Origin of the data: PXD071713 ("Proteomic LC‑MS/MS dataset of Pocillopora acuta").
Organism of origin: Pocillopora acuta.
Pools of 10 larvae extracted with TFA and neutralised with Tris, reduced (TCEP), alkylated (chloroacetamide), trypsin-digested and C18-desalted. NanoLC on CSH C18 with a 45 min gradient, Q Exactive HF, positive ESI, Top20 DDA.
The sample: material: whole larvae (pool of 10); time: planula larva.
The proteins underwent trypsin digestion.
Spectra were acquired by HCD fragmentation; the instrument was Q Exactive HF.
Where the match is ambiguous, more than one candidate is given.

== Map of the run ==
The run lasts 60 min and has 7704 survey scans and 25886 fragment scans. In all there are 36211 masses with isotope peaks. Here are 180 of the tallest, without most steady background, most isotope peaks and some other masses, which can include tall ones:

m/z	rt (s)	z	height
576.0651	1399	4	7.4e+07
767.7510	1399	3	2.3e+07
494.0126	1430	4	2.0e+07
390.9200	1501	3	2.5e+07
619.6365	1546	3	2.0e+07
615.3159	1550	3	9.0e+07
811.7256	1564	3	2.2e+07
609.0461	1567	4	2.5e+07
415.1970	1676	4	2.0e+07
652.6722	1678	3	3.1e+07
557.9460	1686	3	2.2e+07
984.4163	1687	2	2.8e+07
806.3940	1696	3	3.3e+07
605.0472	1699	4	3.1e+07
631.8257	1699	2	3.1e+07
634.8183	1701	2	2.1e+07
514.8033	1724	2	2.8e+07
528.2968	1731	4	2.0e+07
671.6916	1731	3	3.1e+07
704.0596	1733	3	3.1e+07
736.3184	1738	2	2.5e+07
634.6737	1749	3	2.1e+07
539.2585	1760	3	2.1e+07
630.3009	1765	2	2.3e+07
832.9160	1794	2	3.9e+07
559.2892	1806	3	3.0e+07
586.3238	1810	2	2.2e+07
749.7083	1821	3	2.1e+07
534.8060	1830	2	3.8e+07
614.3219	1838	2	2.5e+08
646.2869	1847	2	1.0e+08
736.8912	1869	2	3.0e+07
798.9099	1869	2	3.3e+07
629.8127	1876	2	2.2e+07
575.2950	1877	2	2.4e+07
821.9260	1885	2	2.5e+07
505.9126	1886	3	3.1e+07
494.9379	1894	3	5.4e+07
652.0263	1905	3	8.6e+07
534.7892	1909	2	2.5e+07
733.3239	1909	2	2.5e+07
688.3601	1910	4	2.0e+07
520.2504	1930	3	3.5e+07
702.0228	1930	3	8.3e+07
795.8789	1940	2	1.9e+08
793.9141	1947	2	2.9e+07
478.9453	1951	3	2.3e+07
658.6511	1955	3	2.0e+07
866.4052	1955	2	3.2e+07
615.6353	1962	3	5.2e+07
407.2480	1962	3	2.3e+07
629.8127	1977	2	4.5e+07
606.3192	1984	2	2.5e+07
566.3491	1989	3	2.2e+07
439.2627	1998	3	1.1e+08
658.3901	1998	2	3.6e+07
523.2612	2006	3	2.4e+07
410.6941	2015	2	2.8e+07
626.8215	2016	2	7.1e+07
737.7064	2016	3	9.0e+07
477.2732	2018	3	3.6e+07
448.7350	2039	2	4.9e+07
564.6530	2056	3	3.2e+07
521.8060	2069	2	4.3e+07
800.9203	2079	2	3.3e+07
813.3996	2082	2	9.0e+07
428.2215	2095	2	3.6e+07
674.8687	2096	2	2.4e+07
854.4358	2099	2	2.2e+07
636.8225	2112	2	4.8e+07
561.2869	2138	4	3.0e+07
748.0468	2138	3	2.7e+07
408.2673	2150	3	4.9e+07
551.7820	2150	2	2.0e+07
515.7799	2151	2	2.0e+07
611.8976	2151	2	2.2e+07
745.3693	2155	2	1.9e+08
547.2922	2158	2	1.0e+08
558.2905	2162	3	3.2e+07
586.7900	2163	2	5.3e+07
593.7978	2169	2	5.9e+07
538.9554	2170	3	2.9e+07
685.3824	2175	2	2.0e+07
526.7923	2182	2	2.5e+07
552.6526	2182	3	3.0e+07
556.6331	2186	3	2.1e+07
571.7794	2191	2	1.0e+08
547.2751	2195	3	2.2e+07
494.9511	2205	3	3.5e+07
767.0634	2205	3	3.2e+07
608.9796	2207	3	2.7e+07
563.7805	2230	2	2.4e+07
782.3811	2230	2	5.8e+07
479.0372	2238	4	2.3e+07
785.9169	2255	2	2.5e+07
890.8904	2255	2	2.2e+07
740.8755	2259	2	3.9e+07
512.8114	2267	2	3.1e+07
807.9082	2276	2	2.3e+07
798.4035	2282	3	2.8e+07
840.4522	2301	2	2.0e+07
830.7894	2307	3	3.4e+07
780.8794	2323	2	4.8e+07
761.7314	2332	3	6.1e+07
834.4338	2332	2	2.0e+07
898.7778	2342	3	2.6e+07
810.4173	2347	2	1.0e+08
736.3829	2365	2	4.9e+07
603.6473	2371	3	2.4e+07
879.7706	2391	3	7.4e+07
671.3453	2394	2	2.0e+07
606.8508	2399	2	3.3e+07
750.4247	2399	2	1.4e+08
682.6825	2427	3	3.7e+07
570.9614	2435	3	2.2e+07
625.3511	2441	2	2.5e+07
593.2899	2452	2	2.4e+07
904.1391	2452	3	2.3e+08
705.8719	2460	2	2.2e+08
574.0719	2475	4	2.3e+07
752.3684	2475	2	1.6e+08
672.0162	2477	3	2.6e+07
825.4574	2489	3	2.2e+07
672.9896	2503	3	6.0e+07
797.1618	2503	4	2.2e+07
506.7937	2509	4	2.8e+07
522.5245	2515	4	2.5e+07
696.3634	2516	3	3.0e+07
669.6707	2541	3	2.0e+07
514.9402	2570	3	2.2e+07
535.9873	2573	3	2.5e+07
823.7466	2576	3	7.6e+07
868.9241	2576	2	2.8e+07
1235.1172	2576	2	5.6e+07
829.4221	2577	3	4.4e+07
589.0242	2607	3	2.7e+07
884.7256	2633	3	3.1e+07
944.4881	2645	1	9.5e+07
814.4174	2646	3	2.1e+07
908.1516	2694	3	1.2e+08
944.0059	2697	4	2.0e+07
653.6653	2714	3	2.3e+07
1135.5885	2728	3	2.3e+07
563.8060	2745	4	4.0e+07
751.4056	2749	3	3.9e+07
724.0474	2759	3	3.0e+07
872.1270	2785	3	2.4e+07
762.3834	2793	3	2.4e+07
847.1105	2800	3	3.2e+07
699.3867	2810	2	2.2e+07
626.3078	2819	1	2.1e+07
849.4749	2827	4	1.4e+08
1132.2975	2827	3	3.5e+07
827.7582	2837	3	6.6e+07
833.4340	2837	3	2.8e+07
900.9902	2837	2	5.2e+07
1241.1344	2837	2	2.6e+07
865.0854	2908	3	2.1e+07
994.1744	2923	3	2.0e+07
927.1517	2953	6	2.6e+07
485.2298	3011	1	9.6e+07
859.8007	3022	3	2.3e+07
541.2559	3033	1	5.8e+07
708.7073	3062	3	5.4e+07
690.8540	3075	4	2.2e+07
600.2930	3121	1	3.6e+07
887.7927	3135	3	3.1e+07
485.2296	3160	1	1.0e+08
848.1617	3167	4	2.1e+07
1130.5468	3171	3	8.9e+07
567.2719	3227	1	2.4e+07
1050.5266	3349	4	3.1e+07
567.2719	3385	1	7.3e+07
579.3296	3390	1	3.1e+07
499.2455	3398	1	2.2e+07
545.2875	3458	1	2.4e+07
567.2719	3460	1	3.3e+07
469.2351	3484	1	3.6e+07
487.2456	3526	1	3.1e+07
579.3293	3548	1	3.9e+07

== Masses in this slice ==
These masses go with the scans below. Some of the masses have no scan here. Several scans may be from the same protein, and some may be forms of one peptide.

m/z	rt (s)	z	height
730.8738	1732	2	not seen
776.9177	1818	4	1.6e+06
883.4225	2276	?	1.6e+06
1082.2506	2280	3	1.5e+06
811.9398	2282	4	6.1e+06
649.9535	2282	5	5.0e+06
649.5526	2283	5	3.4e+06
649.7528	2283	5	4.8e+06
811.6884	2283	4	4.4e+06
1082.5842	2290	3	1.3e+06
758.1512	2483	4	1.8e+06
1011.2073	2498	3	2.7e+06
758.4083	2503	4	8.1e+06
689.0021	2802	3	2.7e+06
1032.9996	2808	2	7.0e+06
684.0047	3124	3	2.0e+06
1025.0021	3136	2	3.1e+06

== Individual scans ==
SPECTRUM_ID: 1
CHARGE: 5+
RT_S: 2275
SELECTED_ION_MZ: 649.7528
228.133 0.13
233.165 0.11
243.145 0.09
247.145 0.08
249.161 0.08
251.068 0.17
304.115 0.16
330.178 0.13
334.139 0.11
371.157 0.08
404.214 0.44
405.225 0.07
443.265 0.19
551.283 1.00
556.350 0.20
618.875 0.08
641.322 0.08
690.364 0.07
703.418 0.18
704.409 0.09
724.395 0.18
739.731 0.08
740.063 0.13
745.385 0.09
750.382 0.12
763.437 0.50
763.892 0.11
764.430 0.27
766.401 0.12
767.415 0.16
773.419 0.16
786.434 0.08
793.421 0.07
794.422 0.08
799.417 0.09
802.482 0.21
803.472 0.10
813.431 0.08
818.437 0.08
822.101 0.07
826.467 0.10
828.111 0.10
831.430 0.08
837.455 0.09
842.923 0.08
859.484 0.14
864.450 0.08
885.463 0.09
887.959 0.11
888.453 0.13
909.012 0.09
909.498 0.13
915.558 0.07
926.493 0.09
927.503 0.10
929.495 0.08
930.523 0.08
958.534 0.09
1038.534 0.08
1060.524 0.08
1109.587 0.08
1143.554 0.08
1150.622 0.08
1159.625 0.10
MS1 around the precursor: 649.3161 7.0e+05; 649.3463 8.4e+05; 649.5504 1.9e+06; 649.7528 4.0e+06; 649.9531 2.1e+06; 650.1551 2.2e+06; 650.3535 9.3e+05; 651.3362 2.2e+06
Candidate sequences:
* SKNILFVINKPDVYKSPASDTYIVFGEAK via the M+1 peak | 0.90
Source protein: NAC-A/B domain-containing protein (pdam_00012583, A0A3M6U1C8, Pocillopora damicornis)
Annotation: {"y4": 404.214, "y5": 551.283, "y7": 763.437, "y8": 926.493, "y16^2": 888.453, "b3": 330.178, "b4": 443.265, "b5": 556.350, "b6": 703.418, "b7": 802.482, "b8": 915.558, "b20^3": 739.731, "b21^2": 1159.625, "b21^3": 773.419, "b11-H2O^2": 618.875, "b21-H2O^2": 1150.622, "int(NI)": 228.133, "int(KN)": 243.145, "int(FV)": 247.145, "int(SDT)": 304.115, "int(FGE)": 334.139, "int(PASD)": 371.157, "b20^3 13C": 740.063, "y8 13C": 927.503}

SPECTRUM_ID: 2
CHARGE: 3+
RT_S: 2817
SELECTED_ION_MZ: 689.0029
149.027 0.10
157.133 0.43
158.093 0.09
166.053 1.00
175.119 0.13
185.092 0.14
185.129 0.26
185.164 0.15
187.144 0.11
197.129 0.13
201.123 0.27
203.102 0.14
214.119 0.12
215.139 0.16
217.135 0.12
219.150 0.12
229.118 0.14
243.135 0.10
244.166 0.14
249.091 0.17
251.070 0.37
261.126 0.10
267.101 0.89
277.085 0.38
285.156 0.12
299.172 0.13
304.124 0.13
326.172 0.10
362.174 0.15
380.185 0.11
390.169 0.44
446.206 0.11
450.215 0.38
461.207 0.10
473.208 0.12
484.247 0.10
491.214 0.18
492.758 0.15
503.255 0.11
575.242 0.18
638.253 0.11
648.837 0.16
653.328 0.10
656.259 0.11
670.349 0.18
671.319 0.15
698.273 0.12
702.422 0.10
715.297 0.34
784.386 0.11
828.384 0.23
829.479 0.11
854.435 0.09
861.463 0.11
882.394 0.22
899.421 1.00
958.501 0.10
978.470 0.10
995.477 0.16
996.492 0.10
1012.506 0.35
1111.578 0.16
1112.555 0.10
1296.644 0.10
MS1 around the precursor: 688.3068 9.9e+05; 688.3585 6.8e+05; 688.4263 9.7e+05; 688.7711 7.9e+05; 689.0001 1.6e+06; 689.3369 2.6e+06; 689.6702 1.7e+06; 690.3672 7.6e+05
Candidate sequences:
* ALKNNENDIVNAIM[+15.9949]ELTM[+15.9949] | 0.99
Source protein: NAC-A/B domain-containing protein (pdam_00012583, A0A3M6U1C8, Pocillopora damicornis)
Annotation: {"y1": 166.053, "y2": 267.101, "y3": 380.185, "y5": 656.259, "b2": 185.129, "b6": 670.349, "b7": 784.386, "b8": 899.421, "b8^2": 450.215, "b9": 1012.506, "b10": 1111.578, "b12": 1296.644, "b12^2": 648.837, "y2-CH4SO": 203.102, "y2-H2O": 249.091, "y3-H2O": 362.174, "y4-H2O": 491.214, "y5-H2O": 638.253, "b6-NH3": 653.328, "b8-NH3": 882.394, "b9-NH3": 995.477, "a2": 157.133, "int(LT-CO)": 187.144, "int(LT-H2O)": 197.129, "int(DI-CO)": 201.123, "int(VN)": 214.119, "int(LT)": 215.139, "int(DI)": 229.118, "int(EL)": 243.135, "int(IM[+15.9949])": 261.126, "int(M[+15.9949]E)": 277.085, "int(VNA)": 285.156, "int(NAI)": 299.172, "int(IM[+15.9949]E)": 390.169, "int(NAIM[+15.9949])": 446.206, "int(AIM[+15.9949]E)": 461.207, "int(IM[+15.9949]EL)": 503.255}

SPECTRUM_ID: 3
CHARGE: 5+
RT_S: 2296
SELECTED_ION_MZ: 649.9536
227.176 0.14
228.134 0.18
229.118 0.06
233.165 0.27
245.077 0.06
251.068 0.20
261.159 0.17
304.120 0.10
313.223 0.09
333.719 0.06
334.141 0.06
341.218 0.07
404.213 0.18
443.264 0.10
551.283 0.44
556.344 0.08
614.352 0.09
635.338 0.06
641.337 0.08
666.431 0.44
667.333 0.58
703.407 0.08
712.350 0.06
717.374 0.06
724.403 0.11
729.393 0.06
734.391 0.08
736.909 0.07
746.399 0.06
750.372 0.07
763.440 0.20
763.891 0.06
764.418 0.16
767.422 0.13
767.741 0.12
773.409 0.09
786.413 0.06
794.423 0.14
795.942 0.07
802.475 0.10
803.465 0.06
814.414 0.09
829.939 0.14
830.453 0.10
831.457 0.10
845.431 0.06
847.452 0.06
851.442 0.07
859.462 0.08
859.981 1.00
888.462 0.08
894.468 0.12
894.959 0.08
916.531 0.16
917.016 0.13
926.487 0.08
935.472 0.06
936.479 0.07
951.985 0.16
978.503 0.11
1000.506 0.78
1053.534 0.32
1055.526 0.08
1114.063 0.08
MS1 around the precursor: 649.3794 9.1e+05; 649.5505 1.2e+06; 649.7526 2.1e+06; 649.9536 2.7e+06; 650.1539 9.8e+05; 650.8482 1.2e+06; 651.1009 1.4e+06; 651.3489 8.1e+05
Candidate sequences:
* SKNILFVINKPDVYKSPASDTYIVFGEAK via the M+2 peak | 0.85
* anything else | 0.15
Source protein: NAC-A/B domain-containing protein (pdam_00012583, A0A3M6U1C8, Pocillopora damicornis)
Annotation: {"y4": 404.213, "y5": 551.283, "y7": 763.440, "y8": 926.487, "y16^2": 888.462, "b4": 443.264, "b5": 556.344, "b6": 703.407, "b7": 802.475, "b21^3": 773.409, "y7-NH3": 746.399}

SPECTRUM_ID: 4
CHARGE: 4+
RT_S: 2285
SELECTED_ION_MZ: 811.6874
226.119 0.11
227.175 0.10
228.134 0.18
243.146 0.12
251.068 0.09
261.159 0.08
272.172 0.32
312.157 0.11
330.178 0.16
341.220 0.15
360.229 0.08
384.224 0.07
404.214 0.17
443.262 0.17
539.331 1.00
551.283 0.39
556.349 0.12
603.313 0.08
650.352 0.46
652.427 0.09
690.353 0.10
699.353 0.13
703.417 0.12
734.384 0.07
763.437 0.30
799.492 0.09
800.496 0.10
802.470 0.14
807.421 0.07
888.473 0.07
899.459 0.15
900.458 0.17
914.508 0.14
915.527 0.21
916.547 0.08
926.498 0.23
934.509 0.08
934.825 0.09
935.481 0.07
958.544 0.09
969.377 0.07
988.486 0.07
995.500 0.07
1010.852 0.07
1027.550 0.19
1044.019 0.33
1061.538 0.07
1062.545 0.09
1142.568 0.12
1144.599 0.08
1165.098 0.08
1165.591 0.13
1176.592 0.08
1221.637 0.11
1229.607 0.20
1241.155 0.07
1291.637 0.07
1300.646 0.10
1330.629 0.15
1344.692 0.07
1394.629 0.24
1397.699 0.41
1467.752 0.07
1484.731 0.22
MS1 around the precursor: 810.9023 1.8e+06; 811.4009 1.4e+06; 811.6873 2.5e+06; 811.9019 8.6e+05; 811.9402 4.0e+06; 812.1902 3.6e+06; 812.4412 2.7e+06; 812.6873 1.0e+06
Candidate sequences:
* SKNILFVINKPDVYKSPASDTYIVFGEAK | 0.99
Source protein: NAC-A/B domain-containing protein (pdam_00012583, A0A3M6U1C8, Pocillopora damicornis)
Annotation: {"y4": 404.214, "y5": 551.283, "y6": 650.352, "y7": 763.437, "y8": 926.498, "y9": 1027.550, "y10": 1142.568, "y11": 1229.607, "y12": 1300.646, "y13": 1397.699, "y13^2": 699.353, "y14": 1484.731, "y18^2": 995.500, "y19^2": 1044.019, "y21^2": 1165.098, "y22^2": 1221.637, "y24^2": 1344.692, "y25^3": 934.509, "b3": 330.178, "b4": 443.262, "b5": 556.349, "b6": 703.417, "b22^2": 1241.155, "y13-H2O^2": 690.353, "int(IL)": 227.175, "int(NI)": 228.134, "int(KN)": 243.146, "int(LF)": 261.159, "int(PDV)": 312.157, "int(NIL)": 341.220, "int(LFV)": 360.229, "int(KSPA)": 384.224, "int(PDVYK)": 603.313, "y21^2 13C": 1165.591}

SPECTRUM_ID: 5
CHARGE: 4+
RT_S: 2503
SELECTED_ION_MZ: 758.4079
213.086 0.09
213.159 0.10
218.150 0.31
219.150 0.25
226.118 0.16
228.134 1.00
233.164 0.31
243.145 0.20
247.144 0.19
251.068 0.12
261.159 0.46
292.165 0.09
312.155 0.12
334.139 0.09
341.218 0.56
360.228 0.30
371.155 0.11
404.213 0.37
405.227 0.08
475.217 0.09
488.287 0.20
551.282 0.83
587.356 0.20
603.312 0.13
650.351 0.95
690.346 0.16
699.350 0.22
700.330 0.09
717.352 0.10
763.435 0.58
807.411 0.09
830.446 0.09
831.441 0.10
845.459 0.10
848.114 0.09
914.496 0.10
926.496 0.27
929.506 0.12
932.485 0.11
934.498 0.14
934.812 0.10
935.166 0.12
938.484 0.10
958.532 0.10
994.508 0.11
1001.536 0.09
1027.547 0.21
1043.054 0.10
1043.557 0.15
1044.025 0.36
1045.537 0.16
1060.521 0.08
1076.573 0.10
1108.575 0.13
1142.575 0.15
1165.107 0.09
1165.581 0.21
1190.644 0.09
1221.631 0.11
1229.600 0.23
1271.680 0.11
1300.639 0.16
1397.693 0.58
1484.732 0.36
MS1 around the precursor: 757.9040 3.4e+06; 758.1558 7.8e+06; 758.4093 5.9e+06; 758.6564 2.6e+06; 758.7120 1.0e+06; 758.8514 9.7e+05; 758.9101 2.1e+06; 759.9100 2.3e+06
Candidate sequences:
* NILFVINKPDVYKSPASDTYIVFGEAK via the M+2 peak | 0.98
Source protein: NAC-A/B domain-containing protein (pdam_00012583, A0A3M6U1C8, Pocillopora damicornis)
Annotation: {"y2": 218.150, "y4": 404.213, "y5": 551.282, "y6": 650.351, "y7": 763.435, "y8": 926.496, "y9": 1027.547, "y10": 1142.575, "y11": 1229.600, "y12": 1300.639, "y13": 1397.693, "y13^2": 699.350, "y14": 1484.732, "y19^2": 1044.025, "y22^2": 1221.631, "y25^3": 934.498, "b2": 228.134, "b3": 341.218, "b4": 488.287, "b5": 587.356, "b18^2": 1001.536, "y13-H2O^2": 690.346, "b19-H2O^2": 1043.054, "int(PD)": 213.086, "int(VI)": 213.159, "int(FV-CO)": 219.150, "int(LF-CO)": 233.164, "int(NK)": 243.145, "int(FV)": 247.144, "int(LF)": 261.159, "int(YK)": 292.165, "int(PDV)": 312.155, "int(FGE)": 334.139, "int(LFV)": 360.228, "int(PASD)": 371.155, "int(PDVY)": 475.217, "int(PDVYK)": 603.312, "b19-H2O^2 13C": 1043.557}

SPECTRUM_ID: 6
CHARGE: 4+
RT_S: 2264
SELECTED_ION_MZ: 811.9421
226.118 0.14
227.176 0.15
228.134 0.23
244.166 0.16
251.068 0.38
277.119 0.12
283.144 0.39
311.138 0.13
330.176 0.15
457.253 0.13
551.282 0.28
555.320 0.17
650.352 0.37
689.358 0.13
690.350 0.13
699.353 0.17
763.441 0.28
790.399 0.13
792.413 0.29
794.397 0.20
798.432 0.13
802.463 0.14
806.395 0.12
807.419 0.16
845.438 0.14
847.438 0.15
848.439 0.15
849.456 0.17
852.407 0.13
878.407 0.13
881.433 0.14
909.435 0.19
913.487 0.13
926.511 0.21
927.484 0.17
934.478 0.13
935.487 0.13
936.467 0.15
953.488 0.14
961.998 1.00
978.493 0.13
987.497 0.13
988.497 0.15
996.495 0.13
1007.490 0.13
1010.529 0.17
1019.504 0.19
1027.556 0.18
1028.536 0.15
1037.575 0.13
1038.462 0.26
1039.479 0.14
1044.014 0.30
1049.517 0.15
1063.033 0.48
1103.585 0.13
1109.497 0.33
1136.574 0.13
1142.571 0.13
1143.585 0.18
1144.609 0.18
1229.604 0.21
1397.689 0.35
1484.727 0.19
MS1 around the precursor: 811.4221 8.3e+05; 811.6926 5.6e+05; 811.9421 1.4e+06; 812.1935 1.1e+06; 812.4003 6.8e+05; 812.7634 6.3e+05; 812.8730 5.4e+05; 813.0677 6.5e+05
Candidate sequences:
* SKNILFVINKPDVYKSPASDTYIVFGEAK via the M+1 peak | 0.85
* anything else | 0.15
Source protein: NAC-A/B domain-containing protein (pdam_00012583, A0A3M6U1C8, Pocillopora damicornis)
Annotation: {"y5": 551.282, "y6": 650.352, "y7": 763.441, "y8": 926.511, "y9": 1027.556, "y10": 1142.571, "y11": 1229.604, "y13": 1397.689, "y13^2": 699.353, "y14": 1484.727, "y19^2": 1044.014, "b3": 330.176, "y9-NH3": 1010.529, "y13-H2O^2": 690.350, "precursor-NH3^4": 807.419}

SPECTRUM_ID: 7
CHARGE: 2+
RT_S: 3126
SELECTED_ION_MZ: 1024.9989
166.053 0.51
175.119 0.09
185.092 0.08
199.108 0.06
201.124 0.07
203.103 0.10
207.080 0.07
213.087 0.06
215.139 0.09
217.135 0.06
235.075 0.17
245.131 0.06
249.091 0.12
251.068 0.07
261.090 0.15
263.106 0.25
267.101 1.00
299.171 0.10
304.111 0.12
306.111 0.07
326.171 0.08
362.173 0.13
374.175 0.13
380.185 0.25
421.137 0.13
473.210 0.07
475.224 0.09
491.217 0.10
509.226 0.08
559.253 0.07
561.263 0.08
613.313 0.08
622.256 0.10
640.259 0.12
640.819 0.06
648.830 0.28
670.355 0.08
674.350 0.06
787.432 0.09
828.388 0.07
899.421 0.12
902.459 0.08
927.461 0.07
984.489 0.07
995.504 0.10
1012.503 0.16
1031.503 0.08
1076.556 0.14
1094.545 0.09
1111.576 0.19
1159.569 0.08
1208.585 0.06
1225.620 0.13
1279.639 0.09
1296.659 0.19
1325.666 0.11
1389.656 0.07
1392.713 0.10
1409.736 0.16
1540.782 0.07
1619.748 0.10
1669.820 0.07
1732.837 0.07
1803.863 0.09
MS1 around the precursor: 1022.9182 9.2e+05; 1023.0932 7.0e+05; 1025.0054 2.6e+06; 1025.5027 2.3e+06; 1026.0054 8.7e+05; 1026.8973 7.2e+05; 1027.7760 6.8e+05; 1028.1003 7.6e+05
Compared with scan 2, this peptide measures about 16.00 Da lighter. Recurring here: scan 2's b8, b9, b10, b12, b12^2, y1, y2 and y3. Shifted by that mass: that scan's y5 to 640.259.
Candidate sequences:
* ALKNNENDIVNAIMELTM[+15.9949] | 0.99
Source protein: NAC-A/B domain-containing protein (pdam_00012583, A0A3M6U1C8, Pocillopora damicornis)
Annotation: {"y1": 166.053, "y2": 267.101, "y3": 380.185, "y4": 509.226, "y5": 640.259, "b6": 670.355, "b8": 899.421, "b9": 1012.503, "b10": 1111.576, "b11": 1225.620, "b11^2": 613.313, "b12": 1296.659, "b12^2": 648.830, "b13": 1409.736, "b14": 1540.782, "b15": 1669.820, "y2-CH4SO": 203.103, "y2-H2O": 249.091, "y3-H2O": 362.173, "y4-H2O": 491.217, "y5-H2O": 622.256, "b10-NH3": 1094.545, "b11-NH3": 1208.585, "b12-NH3": 1279.639, "b13-NH3": 1392.713, "int(LT)": 215.139, "int(IM-CO)": 217.135, "int(IM)": 245.131, "int(ME)": 261.090, "int(NAI)": 299.171, "int(IME)": 374.175, "int(MELT)": 475.224}

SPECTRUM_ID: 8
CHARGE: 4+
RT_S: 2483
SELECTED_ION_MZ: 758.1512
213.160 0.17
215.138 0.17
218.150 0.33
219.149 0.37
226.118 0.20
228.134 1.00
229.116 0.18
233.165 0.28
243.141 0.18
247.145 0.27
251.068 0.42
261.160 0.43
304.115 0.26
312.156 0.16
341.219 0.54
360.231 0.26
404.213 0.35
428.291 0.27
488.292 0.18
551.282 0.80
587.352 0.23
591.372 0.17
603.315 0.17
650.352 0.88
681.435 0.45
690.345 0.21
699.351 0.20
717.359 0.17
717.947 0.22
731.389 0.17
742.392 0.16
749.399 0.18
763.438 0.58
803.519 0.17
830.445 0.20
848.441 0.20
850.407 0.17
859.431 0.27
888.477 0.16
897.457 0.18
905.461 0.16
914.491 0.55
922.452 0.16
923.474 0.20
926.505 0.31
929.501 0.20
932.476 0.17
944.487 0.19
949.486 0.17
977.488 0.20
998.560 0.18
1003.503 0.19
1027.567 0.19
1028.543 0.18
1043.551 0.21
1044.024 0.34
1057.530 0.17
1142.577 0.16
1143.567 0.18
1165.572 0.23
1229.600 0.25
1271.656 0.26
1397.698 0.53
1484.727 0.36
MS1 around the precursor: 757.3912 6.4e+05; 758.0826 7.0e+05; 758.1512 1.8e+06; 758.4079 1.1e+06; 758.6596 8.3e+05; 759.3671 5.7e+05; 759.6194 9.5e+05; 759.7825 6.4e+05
Relative to scan 4, the neutral mass is about 214.14 Da lighter. The peaks in common include that scan's y7, y8, y10, y11, y13, y13^2, y14 and y19^2.
Candidate sequences:
* NILFVIN[+0.9840]KPDVYKSPASDTYIVFGEAK | 0.85
* NILFVINKPDVYKSPASDTYIVFGEAK via the M+1 peak | 0.05
Source protein: NAC-A/B domain-containing protein (pdam_00012583, A0A3M6U1C8, Pocillopora damicornis)
Annotation (top candidate): {"y2": 218.150, "y4": 404.213, "y5": 551.282, "y6": 650.352, "y7": 763.438, "y8": 926.505, "y10": 1142.577, "y11": 1229.600, "y13": 1397.698, "y13^2": 699.351, "y14": 1484.727, "y19^2": 1044.024, "y21^2": 1165.572, "y23^2": 1271.656, "b2": 228.134, "b3": 341.219, "b4": 488.292, "b5": 587.352, "y13-H2O^2": 690.345, "b19-H2O^2": 1043.551, "int(VI)": 213.160, "int(FV-CO)": 219.149, "int(LF-CO)": 233.165, "int(FV)": 247.145, "int(LF)": 261.160, "int(SDT)": 304.115, "int(PDV)": 312.156, "int(LFV)": 360.231, "int(PDVYK)": 603.315}

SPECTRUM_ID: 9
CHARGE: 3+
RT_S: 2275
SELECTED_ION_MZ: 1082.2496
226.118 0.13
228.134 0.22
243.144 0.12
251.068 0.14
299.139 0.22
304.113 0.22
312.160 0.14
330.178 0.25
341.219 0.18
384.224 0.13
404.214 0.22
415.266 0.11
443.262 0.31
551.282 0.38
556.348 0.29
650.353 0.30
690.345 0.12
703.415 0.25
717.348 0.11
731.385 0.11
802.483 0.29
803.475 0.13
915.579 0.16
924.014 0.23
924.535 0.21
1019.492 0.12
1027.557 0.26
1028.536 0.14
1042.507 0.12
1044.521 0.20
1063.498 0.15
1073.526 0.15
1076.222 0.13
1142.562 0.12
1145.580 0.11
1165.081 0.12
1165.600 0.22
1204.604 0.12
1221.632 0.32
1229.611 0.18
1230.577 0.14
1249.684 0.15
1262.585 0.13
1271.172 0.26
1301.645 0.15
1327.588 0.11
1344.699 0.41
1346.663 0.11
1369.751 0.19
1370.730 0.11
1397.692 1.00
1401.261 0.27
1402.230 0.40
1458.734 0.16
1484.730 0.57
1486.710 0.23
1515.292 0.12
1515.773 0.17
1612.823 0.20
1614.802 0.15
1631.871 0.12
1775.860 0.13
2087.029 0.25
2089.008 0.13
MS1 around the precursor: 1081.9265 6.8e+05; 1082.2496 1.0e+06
Candidate sequences:
* SKNILFVINKPDVYKSPASDTYIVFGEAK via the M+1 peak | 0.99
Source protein: NAC-A/B domain-containing protein (pdam_00012583, A0A3M6U1C8, Pocillopora damicornis)
Annotation: {"y4": 404.214, "y5": 551.282, "y6": 650.353, "y9": 1027.557, "y10": 1142.562, "y11": 1229.611, "y13": 1397.692, "y14": 1484.730, "y15": 1612.823, "y16": 1775.860, "y19": 2087.029, "y21^2": 1165.081, "y22^2": 1221.632, "y23^2": 1271.172, "y24^2": 1344.699, "y25^2": 1401.261, "b3": 330.178, "b4": 443.262, "b5": 556.348, "b6": 703.415, "b7": 802.483, "b8": 915.579, "b16^2": 924.014, "y13-H2O^2": 690.345, "a4": 415.266, "precursor-NH3^3": 1076.222, "int(NI)": 228.134, "int(KN)": 243.144, "int(SDT)": 304.113, "int(NIL)": 341.219, "int(KSPA)": 384.224}

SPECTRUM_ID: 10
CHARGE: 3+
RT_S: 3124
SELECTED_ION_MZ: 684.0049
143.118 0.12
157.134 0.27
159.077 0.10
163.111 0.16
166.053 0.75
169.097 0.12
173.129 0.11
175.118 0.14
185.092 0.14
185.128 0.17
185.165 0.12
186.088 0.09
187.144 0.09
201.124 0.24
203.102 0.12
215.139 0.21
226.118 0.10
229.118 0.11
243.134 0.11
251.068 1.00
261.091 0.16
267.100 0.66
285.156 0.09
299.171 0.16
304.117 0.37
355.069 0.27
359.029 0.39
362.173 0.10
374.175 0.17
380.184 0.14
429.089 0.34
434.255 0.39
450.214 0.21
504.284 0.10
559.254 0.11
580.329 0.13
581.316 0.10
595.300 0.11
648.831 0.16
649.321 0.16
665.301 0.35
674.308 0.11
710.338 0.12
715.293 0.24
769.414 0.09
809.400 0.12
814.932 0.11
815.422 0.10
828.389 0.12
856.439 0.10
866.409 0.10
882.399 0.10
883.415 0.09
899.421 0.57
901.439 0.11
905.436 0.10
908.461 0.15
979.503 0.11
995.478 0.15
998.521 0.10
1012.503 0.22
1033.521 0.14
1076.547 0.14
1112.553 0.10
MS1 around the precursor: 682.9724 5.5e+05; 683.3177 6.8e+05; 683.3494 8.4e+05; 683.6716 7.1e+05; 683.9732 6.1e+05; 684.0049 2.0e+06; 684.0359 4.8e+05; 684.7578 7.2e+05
Candidate sequences:
* ALKNNENDIVNAIMELTM[+15.9949] via the M+1 peak | 0.90
Source protein: NAC-A/B domain-containing protein (pdam_00012583, A0A3M6U1C8, Pocillopora damicornis)
Annotation: {"y1": 166.053, "y2": 267.100, "y3": 380.184, "b2": 185.128, "b8": 899.421, "b8^2": 450.214, "b9": 1012.503, "b12^2": 648.831, "y2-CH4SO": 203.102, "y3-H2O": 362.173, "b8-NH3": 882.399, "b9-NH3": 995.478, "a2": 157.134, "int(VNA)": 285.156, "int(NAI)": 299.171, "int(IME)": 374.175}

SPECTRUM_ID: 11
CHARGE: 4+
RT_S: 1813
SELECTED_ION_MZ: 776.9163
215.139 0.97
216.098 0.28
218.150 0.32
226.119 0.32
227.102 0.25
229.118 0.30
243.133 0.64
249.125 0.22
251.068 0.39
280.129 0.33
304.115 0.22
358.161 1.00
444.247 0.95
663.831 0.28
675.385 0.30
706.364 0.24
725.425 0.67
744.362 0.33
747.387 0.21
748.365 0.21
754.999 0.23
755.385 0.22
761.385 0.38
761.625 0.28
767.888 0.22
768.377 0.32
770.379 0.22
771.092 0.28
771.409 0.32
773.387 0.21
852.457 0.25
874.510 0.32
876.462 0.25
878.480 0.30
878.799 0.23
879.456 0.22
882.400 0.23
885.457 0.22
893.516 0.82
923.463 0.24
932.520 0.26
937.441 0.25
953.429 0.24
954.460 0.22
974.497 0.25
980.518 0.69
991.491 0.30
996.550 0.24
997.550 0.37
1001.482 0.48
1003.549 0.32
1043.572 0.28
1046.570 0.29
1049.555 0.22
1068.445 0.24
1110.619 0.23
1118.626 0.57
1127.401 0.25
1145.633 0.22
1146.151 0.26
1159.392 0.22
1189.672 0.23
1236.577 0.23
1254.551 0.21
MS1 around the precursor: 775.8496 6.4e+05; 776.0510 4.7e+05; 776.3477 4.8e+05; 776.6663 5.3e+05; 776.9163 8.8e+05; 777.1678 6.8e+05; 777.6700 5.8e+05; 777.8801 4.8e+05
Candidate sequences:
* IEDLSQQAQVQAAEKFKAPQPAPAIPEAK via the M+1 peak | 0.85
* anything else | 0.15
Source protein: NAC-A/B domain-containing protein (pdam_00012583, A0A3M6U1C8, Pocillopora damicornis)
Annotation: {"y2": 218.150, "y4": 444.247, "y7": 725.425, "y9": 893.516, "y11": 1118.626, "y12": 1189.672, "y18^2": 932.520, "y19^2": 996.550, "y22^2": 1145.633, "y25^3": 878.480, "b2": 243.133, "b3": 358.161, "y10-H2O": 1003.549, "a2": 215.139}

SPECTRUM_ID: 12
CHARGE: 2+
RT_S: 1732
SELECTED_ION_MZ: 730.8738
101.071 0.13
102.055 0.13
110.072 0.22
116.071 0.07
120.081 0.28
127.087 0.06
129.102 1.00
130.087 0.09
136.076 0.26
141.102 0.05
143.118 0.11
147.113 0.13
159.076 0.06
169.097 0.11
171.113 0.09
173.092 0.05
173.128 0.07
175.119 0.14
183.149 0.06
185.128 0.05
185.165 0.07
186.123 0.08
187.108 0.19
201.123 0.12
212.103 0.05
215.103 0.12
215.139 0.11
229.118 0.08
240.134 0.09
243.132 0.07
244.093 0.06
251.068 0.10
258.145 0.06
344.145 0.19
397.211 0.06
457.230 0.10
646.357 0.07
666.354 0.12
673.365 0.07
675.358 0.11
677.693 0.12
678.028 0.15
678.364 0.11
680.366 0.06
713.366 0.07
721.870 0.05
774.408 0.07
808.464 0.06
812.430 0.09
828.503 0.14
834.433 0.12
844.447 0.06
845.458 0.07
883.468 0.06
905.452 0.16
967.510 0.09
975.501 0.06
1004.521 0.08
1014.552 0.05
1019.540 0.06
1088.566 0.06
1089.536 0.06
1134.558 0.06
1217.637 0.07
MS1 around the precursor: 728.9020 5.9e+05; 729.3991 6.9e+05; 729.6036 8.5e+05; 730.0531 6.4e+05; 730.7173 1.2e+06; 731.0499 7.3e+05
Candidate sequences:
* DVEIVMQQANVSK | 0.50
* DVELVMQQANVSK | 0.50
Source protein: NAC-A/B domain-containing protein (pdam_00012583, A0A3M6U1C8, Pocillopora damicornis)
Annotation (top candidate): {"y1": 147.113, "y6": 646.357, "y7": 774.408, "y8": 905.452, "y9": 1004.521, "y12^2": 673.365, "b2": 215.103, "b3": 344.145, "b4": 457.230, "y1-H2O": 129.102, "y1-NH3": 130.087, "a2": 187.108, "precursor-H2O^2": 721.870, "immonium Q": 101.071, "immonium E": 102.055}

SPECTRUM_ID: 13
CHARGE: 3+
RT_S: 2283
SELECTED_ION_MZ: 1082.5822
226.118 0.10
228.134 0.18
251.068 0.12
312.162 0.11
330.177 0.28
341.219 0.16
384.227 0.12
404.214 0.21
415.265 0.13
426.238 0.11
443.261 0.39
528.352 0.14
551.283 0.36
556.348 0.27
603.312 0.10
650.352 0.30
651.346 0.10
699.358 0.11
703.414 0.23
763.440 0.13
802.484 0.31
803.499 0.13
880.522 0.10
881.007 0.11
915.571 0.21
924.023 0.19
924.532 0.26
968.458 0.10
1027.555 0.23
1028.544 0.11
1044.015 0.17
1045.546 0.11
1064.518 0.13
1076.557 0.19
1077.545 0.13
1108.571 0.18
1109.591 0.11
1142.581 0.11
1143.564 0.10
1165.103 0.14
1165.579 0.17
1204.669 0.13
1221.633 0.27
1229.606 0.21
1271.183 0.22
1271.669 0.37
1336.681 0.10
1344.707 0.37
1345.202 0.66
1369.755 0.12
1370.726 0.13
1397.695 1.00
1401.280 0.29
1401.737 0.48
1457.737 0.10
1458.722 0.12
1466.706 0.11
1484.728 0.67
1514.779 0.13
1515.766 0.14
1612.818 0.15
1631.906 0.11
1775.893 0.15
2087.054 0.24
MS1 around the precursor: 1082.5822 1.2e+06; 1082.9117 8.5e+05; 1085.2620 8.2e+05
Candidate sequences:
* SKNILFVINKPDVYKSPASDTYIVFGEAK via the M+2 peak | 0.85
* SKNILFVIN[+0.9840]KPDVYKSPASDTYIVFGEAK via the M+1 peak | 0.15
Source protein: NAC-A/B domain-containing protein (pdam_00012583, A0A3M6U1C8, Pocillopora damicornis)
Annotation (top candidate): {"y4": 404.214, "y5": 551.283, "y6": 650.352, "y7": 763.440, "y9": 1027.555, "y10": 1142.581, "y11": 1229.606, "y13": 1397.695, "y13^2": 699.358, "y14": 1484.728, "y15": 1612.818, "y16": 1775.893, "y19": 2087.054, "y19^2": 1044.015, "y21^2": 1165.103, "y22^2": 1221.633, "y23^2": 1271.183, "y24^2": 1344.707, "y27^2": 1514.779, "b3": 330.177, "b4": 443.261, "b5": 556.348, "b6": 703.414, "b7": 802.484, "b8": 915.571, "b14": 1631.906, "b15^2": 880.522, "b16^2": 924.023, "y14-H2O": 1466.706, "b3-H2O": 312.162, "b4-NH3": 426.238, "a4": 415.265, "a5": 528.352, "int(NI)": 228.134, "int(NIL)": 341.219, "int(KSPA)": 384.227, "int(PDVYK)": 603.312, "b16^2 13C": 924.532, "y24^2 13C": 1345.202}

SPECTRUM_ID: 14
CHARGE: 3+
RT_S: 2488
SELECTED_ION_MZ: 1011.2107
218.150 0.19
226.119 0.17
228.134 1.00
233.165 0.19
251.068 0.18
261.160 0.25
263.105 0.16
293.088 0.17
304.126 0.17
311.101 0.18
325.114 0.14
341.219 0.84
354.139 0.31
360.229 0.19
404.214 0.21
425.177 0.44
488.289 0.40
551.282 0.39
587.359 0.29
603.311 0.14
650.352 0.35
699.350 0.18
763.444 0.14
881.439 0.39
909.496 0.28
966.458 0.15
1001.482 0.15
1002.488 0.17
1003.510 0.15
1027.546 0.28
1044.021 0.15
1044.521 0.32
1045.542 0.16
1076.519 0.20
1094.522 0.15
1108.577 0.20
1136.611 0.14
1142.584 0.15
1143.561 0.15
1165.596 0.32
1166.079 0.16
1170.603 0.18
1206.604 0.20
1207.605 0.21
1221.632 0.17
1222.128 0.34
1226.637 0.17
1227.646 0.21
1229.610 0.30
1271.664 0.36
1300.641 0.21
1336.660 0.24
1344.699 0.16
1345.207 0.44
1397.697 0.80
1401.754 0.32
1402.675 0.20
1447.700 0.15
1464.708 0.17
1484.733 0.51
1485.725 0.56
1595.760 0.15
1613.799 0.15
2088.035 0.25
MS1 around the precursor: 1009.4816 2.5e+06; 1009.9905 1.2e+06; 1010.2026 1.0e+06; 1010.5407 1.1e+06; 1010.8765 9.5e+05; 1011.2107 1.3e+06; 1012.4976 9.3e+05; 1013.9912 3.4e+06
Candidate sequences:
* NILFVIN[+0.9840]KPDVYKSPASDTYIVFGEAK via the M+2 peak | 0.50
* NILFVINKPDVYKSPASDTYIVFGEAK via the M+3 peak | 0.40
Source protein: NAC-A/B domain-containing protein (pdam_00012583, A0A3M6U1C8, Pocillopora damicornis)
Annotation (top candidate): {"y2": 218.150, "y4": 404.214, "y5": 551.282, "y6": 650.352, "y7": 763.444, "y9": 1027.546, "y10": 1142.584, "y11": 1229.610, "y12": 1300.641, "y13": 1397.697, "y13^2": 699.350, "y14": 1484.733, "y19^2": 1044.021, "y21^2": 1165.596, "y22^2": 1222.128, "y23^2": 1271.664, "y24^2": 1345.207, "y25^2": 1401.754, "b2": 228.134, "b3": 341.219, "b4": 488.289, "b5": 587.359, "y24-NH3^2": 1336.660, "int(LF-CO)": 233.165, "int(LF)": 261.160, "int(LFV)": 360.229, "y19^2 13C": 1044.521, "y14 13C": 1485.725}

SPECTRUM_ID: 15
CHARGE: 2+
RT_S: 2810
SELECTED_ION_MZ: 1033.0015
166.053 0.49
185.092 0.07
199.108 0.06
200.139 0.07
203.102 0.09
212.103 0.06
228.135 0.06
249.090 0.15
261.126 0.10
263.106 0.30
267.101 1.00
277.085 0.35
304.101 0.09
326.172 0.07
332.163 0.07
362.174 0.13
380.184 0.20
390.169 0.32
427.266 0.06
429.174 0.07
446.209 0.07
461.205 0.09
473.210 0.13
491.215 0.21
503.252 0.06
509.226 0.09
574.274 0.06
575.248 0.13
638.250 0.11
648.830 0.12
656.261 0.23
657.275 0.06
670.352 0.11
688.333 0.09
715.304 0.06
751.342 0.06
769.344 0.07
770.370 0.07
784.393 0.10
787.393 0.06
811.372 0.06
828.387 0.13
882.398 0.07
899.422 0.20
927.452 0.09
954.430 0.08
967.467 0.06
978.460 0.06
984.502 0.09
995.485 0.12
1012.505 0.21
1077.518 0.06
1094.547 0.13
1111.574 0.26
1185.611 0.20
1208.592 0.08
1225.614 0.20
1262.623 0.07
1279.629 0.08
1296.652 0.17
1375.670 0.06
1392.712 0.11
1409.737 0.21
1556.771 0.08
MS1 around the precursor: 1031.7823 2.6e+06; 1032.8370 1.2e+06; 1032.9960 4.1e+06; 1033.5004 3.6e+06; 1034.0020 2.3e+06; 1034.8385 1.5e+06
The same neutral mass as scan 2, at another charge and at about the same time. Recurring here: that scan's b9, b10, b12, b12^2, y1, y2, y3 and y5.
Candidate sequences:
* ALKNNENDIVNAIM[+15.9949]ELTM[+15.9949] | 0.99
Source protein: NAC-A/B domain-containing protein (pdam_00012583, A0A3M6U1C8, Pocillopora damicornis)
Annotation: {"y1": 166.053, "y2": 267.101, "y3": 380.184, "y4": 509.226, "y5": 656.261, "y6": 769.344, "y8": 954.430, "b4": 427.266, "b6": 670.352, "b7": 784.393, "b8": 899.422, "b9": 1012.505, "b10": 1111.574, "b11": 1225.614, "b12": 1296.652, "b12^2": 648.830, "b13": 1409.737, "b14": 1556.771, "y2-CH4SO": 203.102, "y2-H2O": 249.090, "y3-H2O": 362.174, "y4-H2O": 491.215, "y5-H2O": 638.250, "y6-H2O": 751.342, "b8-NH3": 882.398, "b9-NH3": 995.485, "b10-NH3": 1094.547, "b11-NH3": 1208.592, "b12-NH3": 1279.629, "b13-NH3": 1392.712, "b14-NH3^2": 770.370, "int(IM[+15.9949])": 261.126, "int(M[+15.9949]E)": 277.085, "int(AIM[+15.9949])": 332.163, "int(IM[+15.9949]E)": 390.169, "int(NAIM[+15.9949])": 446.209, "int(AIM[+15.9949]E)": 461.205, "int(IM[+15.9949]EL)": 503.252}

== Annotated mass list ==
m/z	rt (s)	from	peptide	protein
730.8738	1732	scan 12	DVEIVMQQANVSK (I or L uncertain)	NAC-A/B domain-containing protein (A0A3M6U1C8)
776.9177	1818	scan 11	IEDLSQQAQVQAAEKFKAPQPAPAIPEAK via the M+1 peak	NAC-A/B domain-containing protein (A0A3M6U1C8)
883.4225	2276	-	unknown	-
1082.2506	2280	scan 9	SKNILFVINKPDVYKSPASDTYIVFGEAK via the M+1 peak	NAC-A/B domain-containing protein (A0A3M6U1C8)
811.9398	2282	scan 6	SKNILFVINKPDVYKSPASDTYIVFGEAK via the M+1 peak	NAC-A/B domain-containing protein (A0A3M6U1C8)
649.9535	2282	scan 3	SKNILFVINKPDVYKSPASDTYIVFGEAK via the M+2 peak	NAC-A/B domain-containing protein (A0A3M6U1C8)
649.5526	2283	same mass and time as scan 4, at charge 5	SKNILFVINKPDVYKSPASDTYIVFGEAK	NAC-A/B domain-containing protein (A0A3M6U1C8)
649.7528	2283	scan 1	SKNILFVINKPDVYKSPASDTYIVFGEAK via the M+1 peak	NAC-A/B domain-containing protein (A0A3M6U1C8)
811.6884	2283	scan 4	SKNILFVINKPDVYKSPASDTYIVFGEAK	NAC-A/B domain-containing protein (A0A3M6U1C8)
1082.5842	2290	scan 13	SKNILFVINKPDVYKSPASDTYIVFGEAK via the M+2 peak	NAC-A/B domain-containing protein (A0A3M6U1C8)
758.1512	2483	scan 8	NILFVIN[+0.9840]KPDVYKSPASDTYIVFGEAK	NAC-A/B domain-containing protein (A0A3M6U1C8)
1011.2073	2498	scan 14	NILFVIN[+0.9840]KPDVYKSPASDTYIVFGEAK via the M+2 peak (uncertain)	NAC-A/B domain-containing protein (A0A3M6U1C8)
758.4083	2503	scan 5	NILFVINKPDVYKSPASDTYIVFGEAK via the M+2 peak	NAC-A/B domain-containing protein (A0A3M6U1C8)
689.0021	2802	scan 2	ALKNNENDIVNAIM[+15.9949]ELTM[+15.9949]	NAC-A/B domain-containing protein (A0A3M6U1C8)
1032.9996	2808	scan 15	ALKNNENDIVNAIM[+15.9949]ELTM[+15.9949]	NAC-A/B domain-containing protein (A0A3M6U1C8)
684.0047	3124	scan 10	ALKNNENDIVNAIMELTM[+15.9949] via the M+1 peak	NAC-A/B domain-containing protein (A0A3M6U1C8)
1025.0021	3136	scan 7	ALKNNENDIVNAIMELTM[+15.9949]	NAC-A/B domain-containing protein (A0A3M6U1C8)

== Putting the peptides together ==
- Scans 1, 2, 3, 4, 5, 6, 7, 8, 9, 10, 11, 12, 13, 14 and 15: 5 peptides of NAC-A/B domain-containing protein (pdam_00012583, A0A3M6U1C8, Pocillopora damicornis). These scans cover residues 93-150, 174-186 and 192-209 of its 209 residues.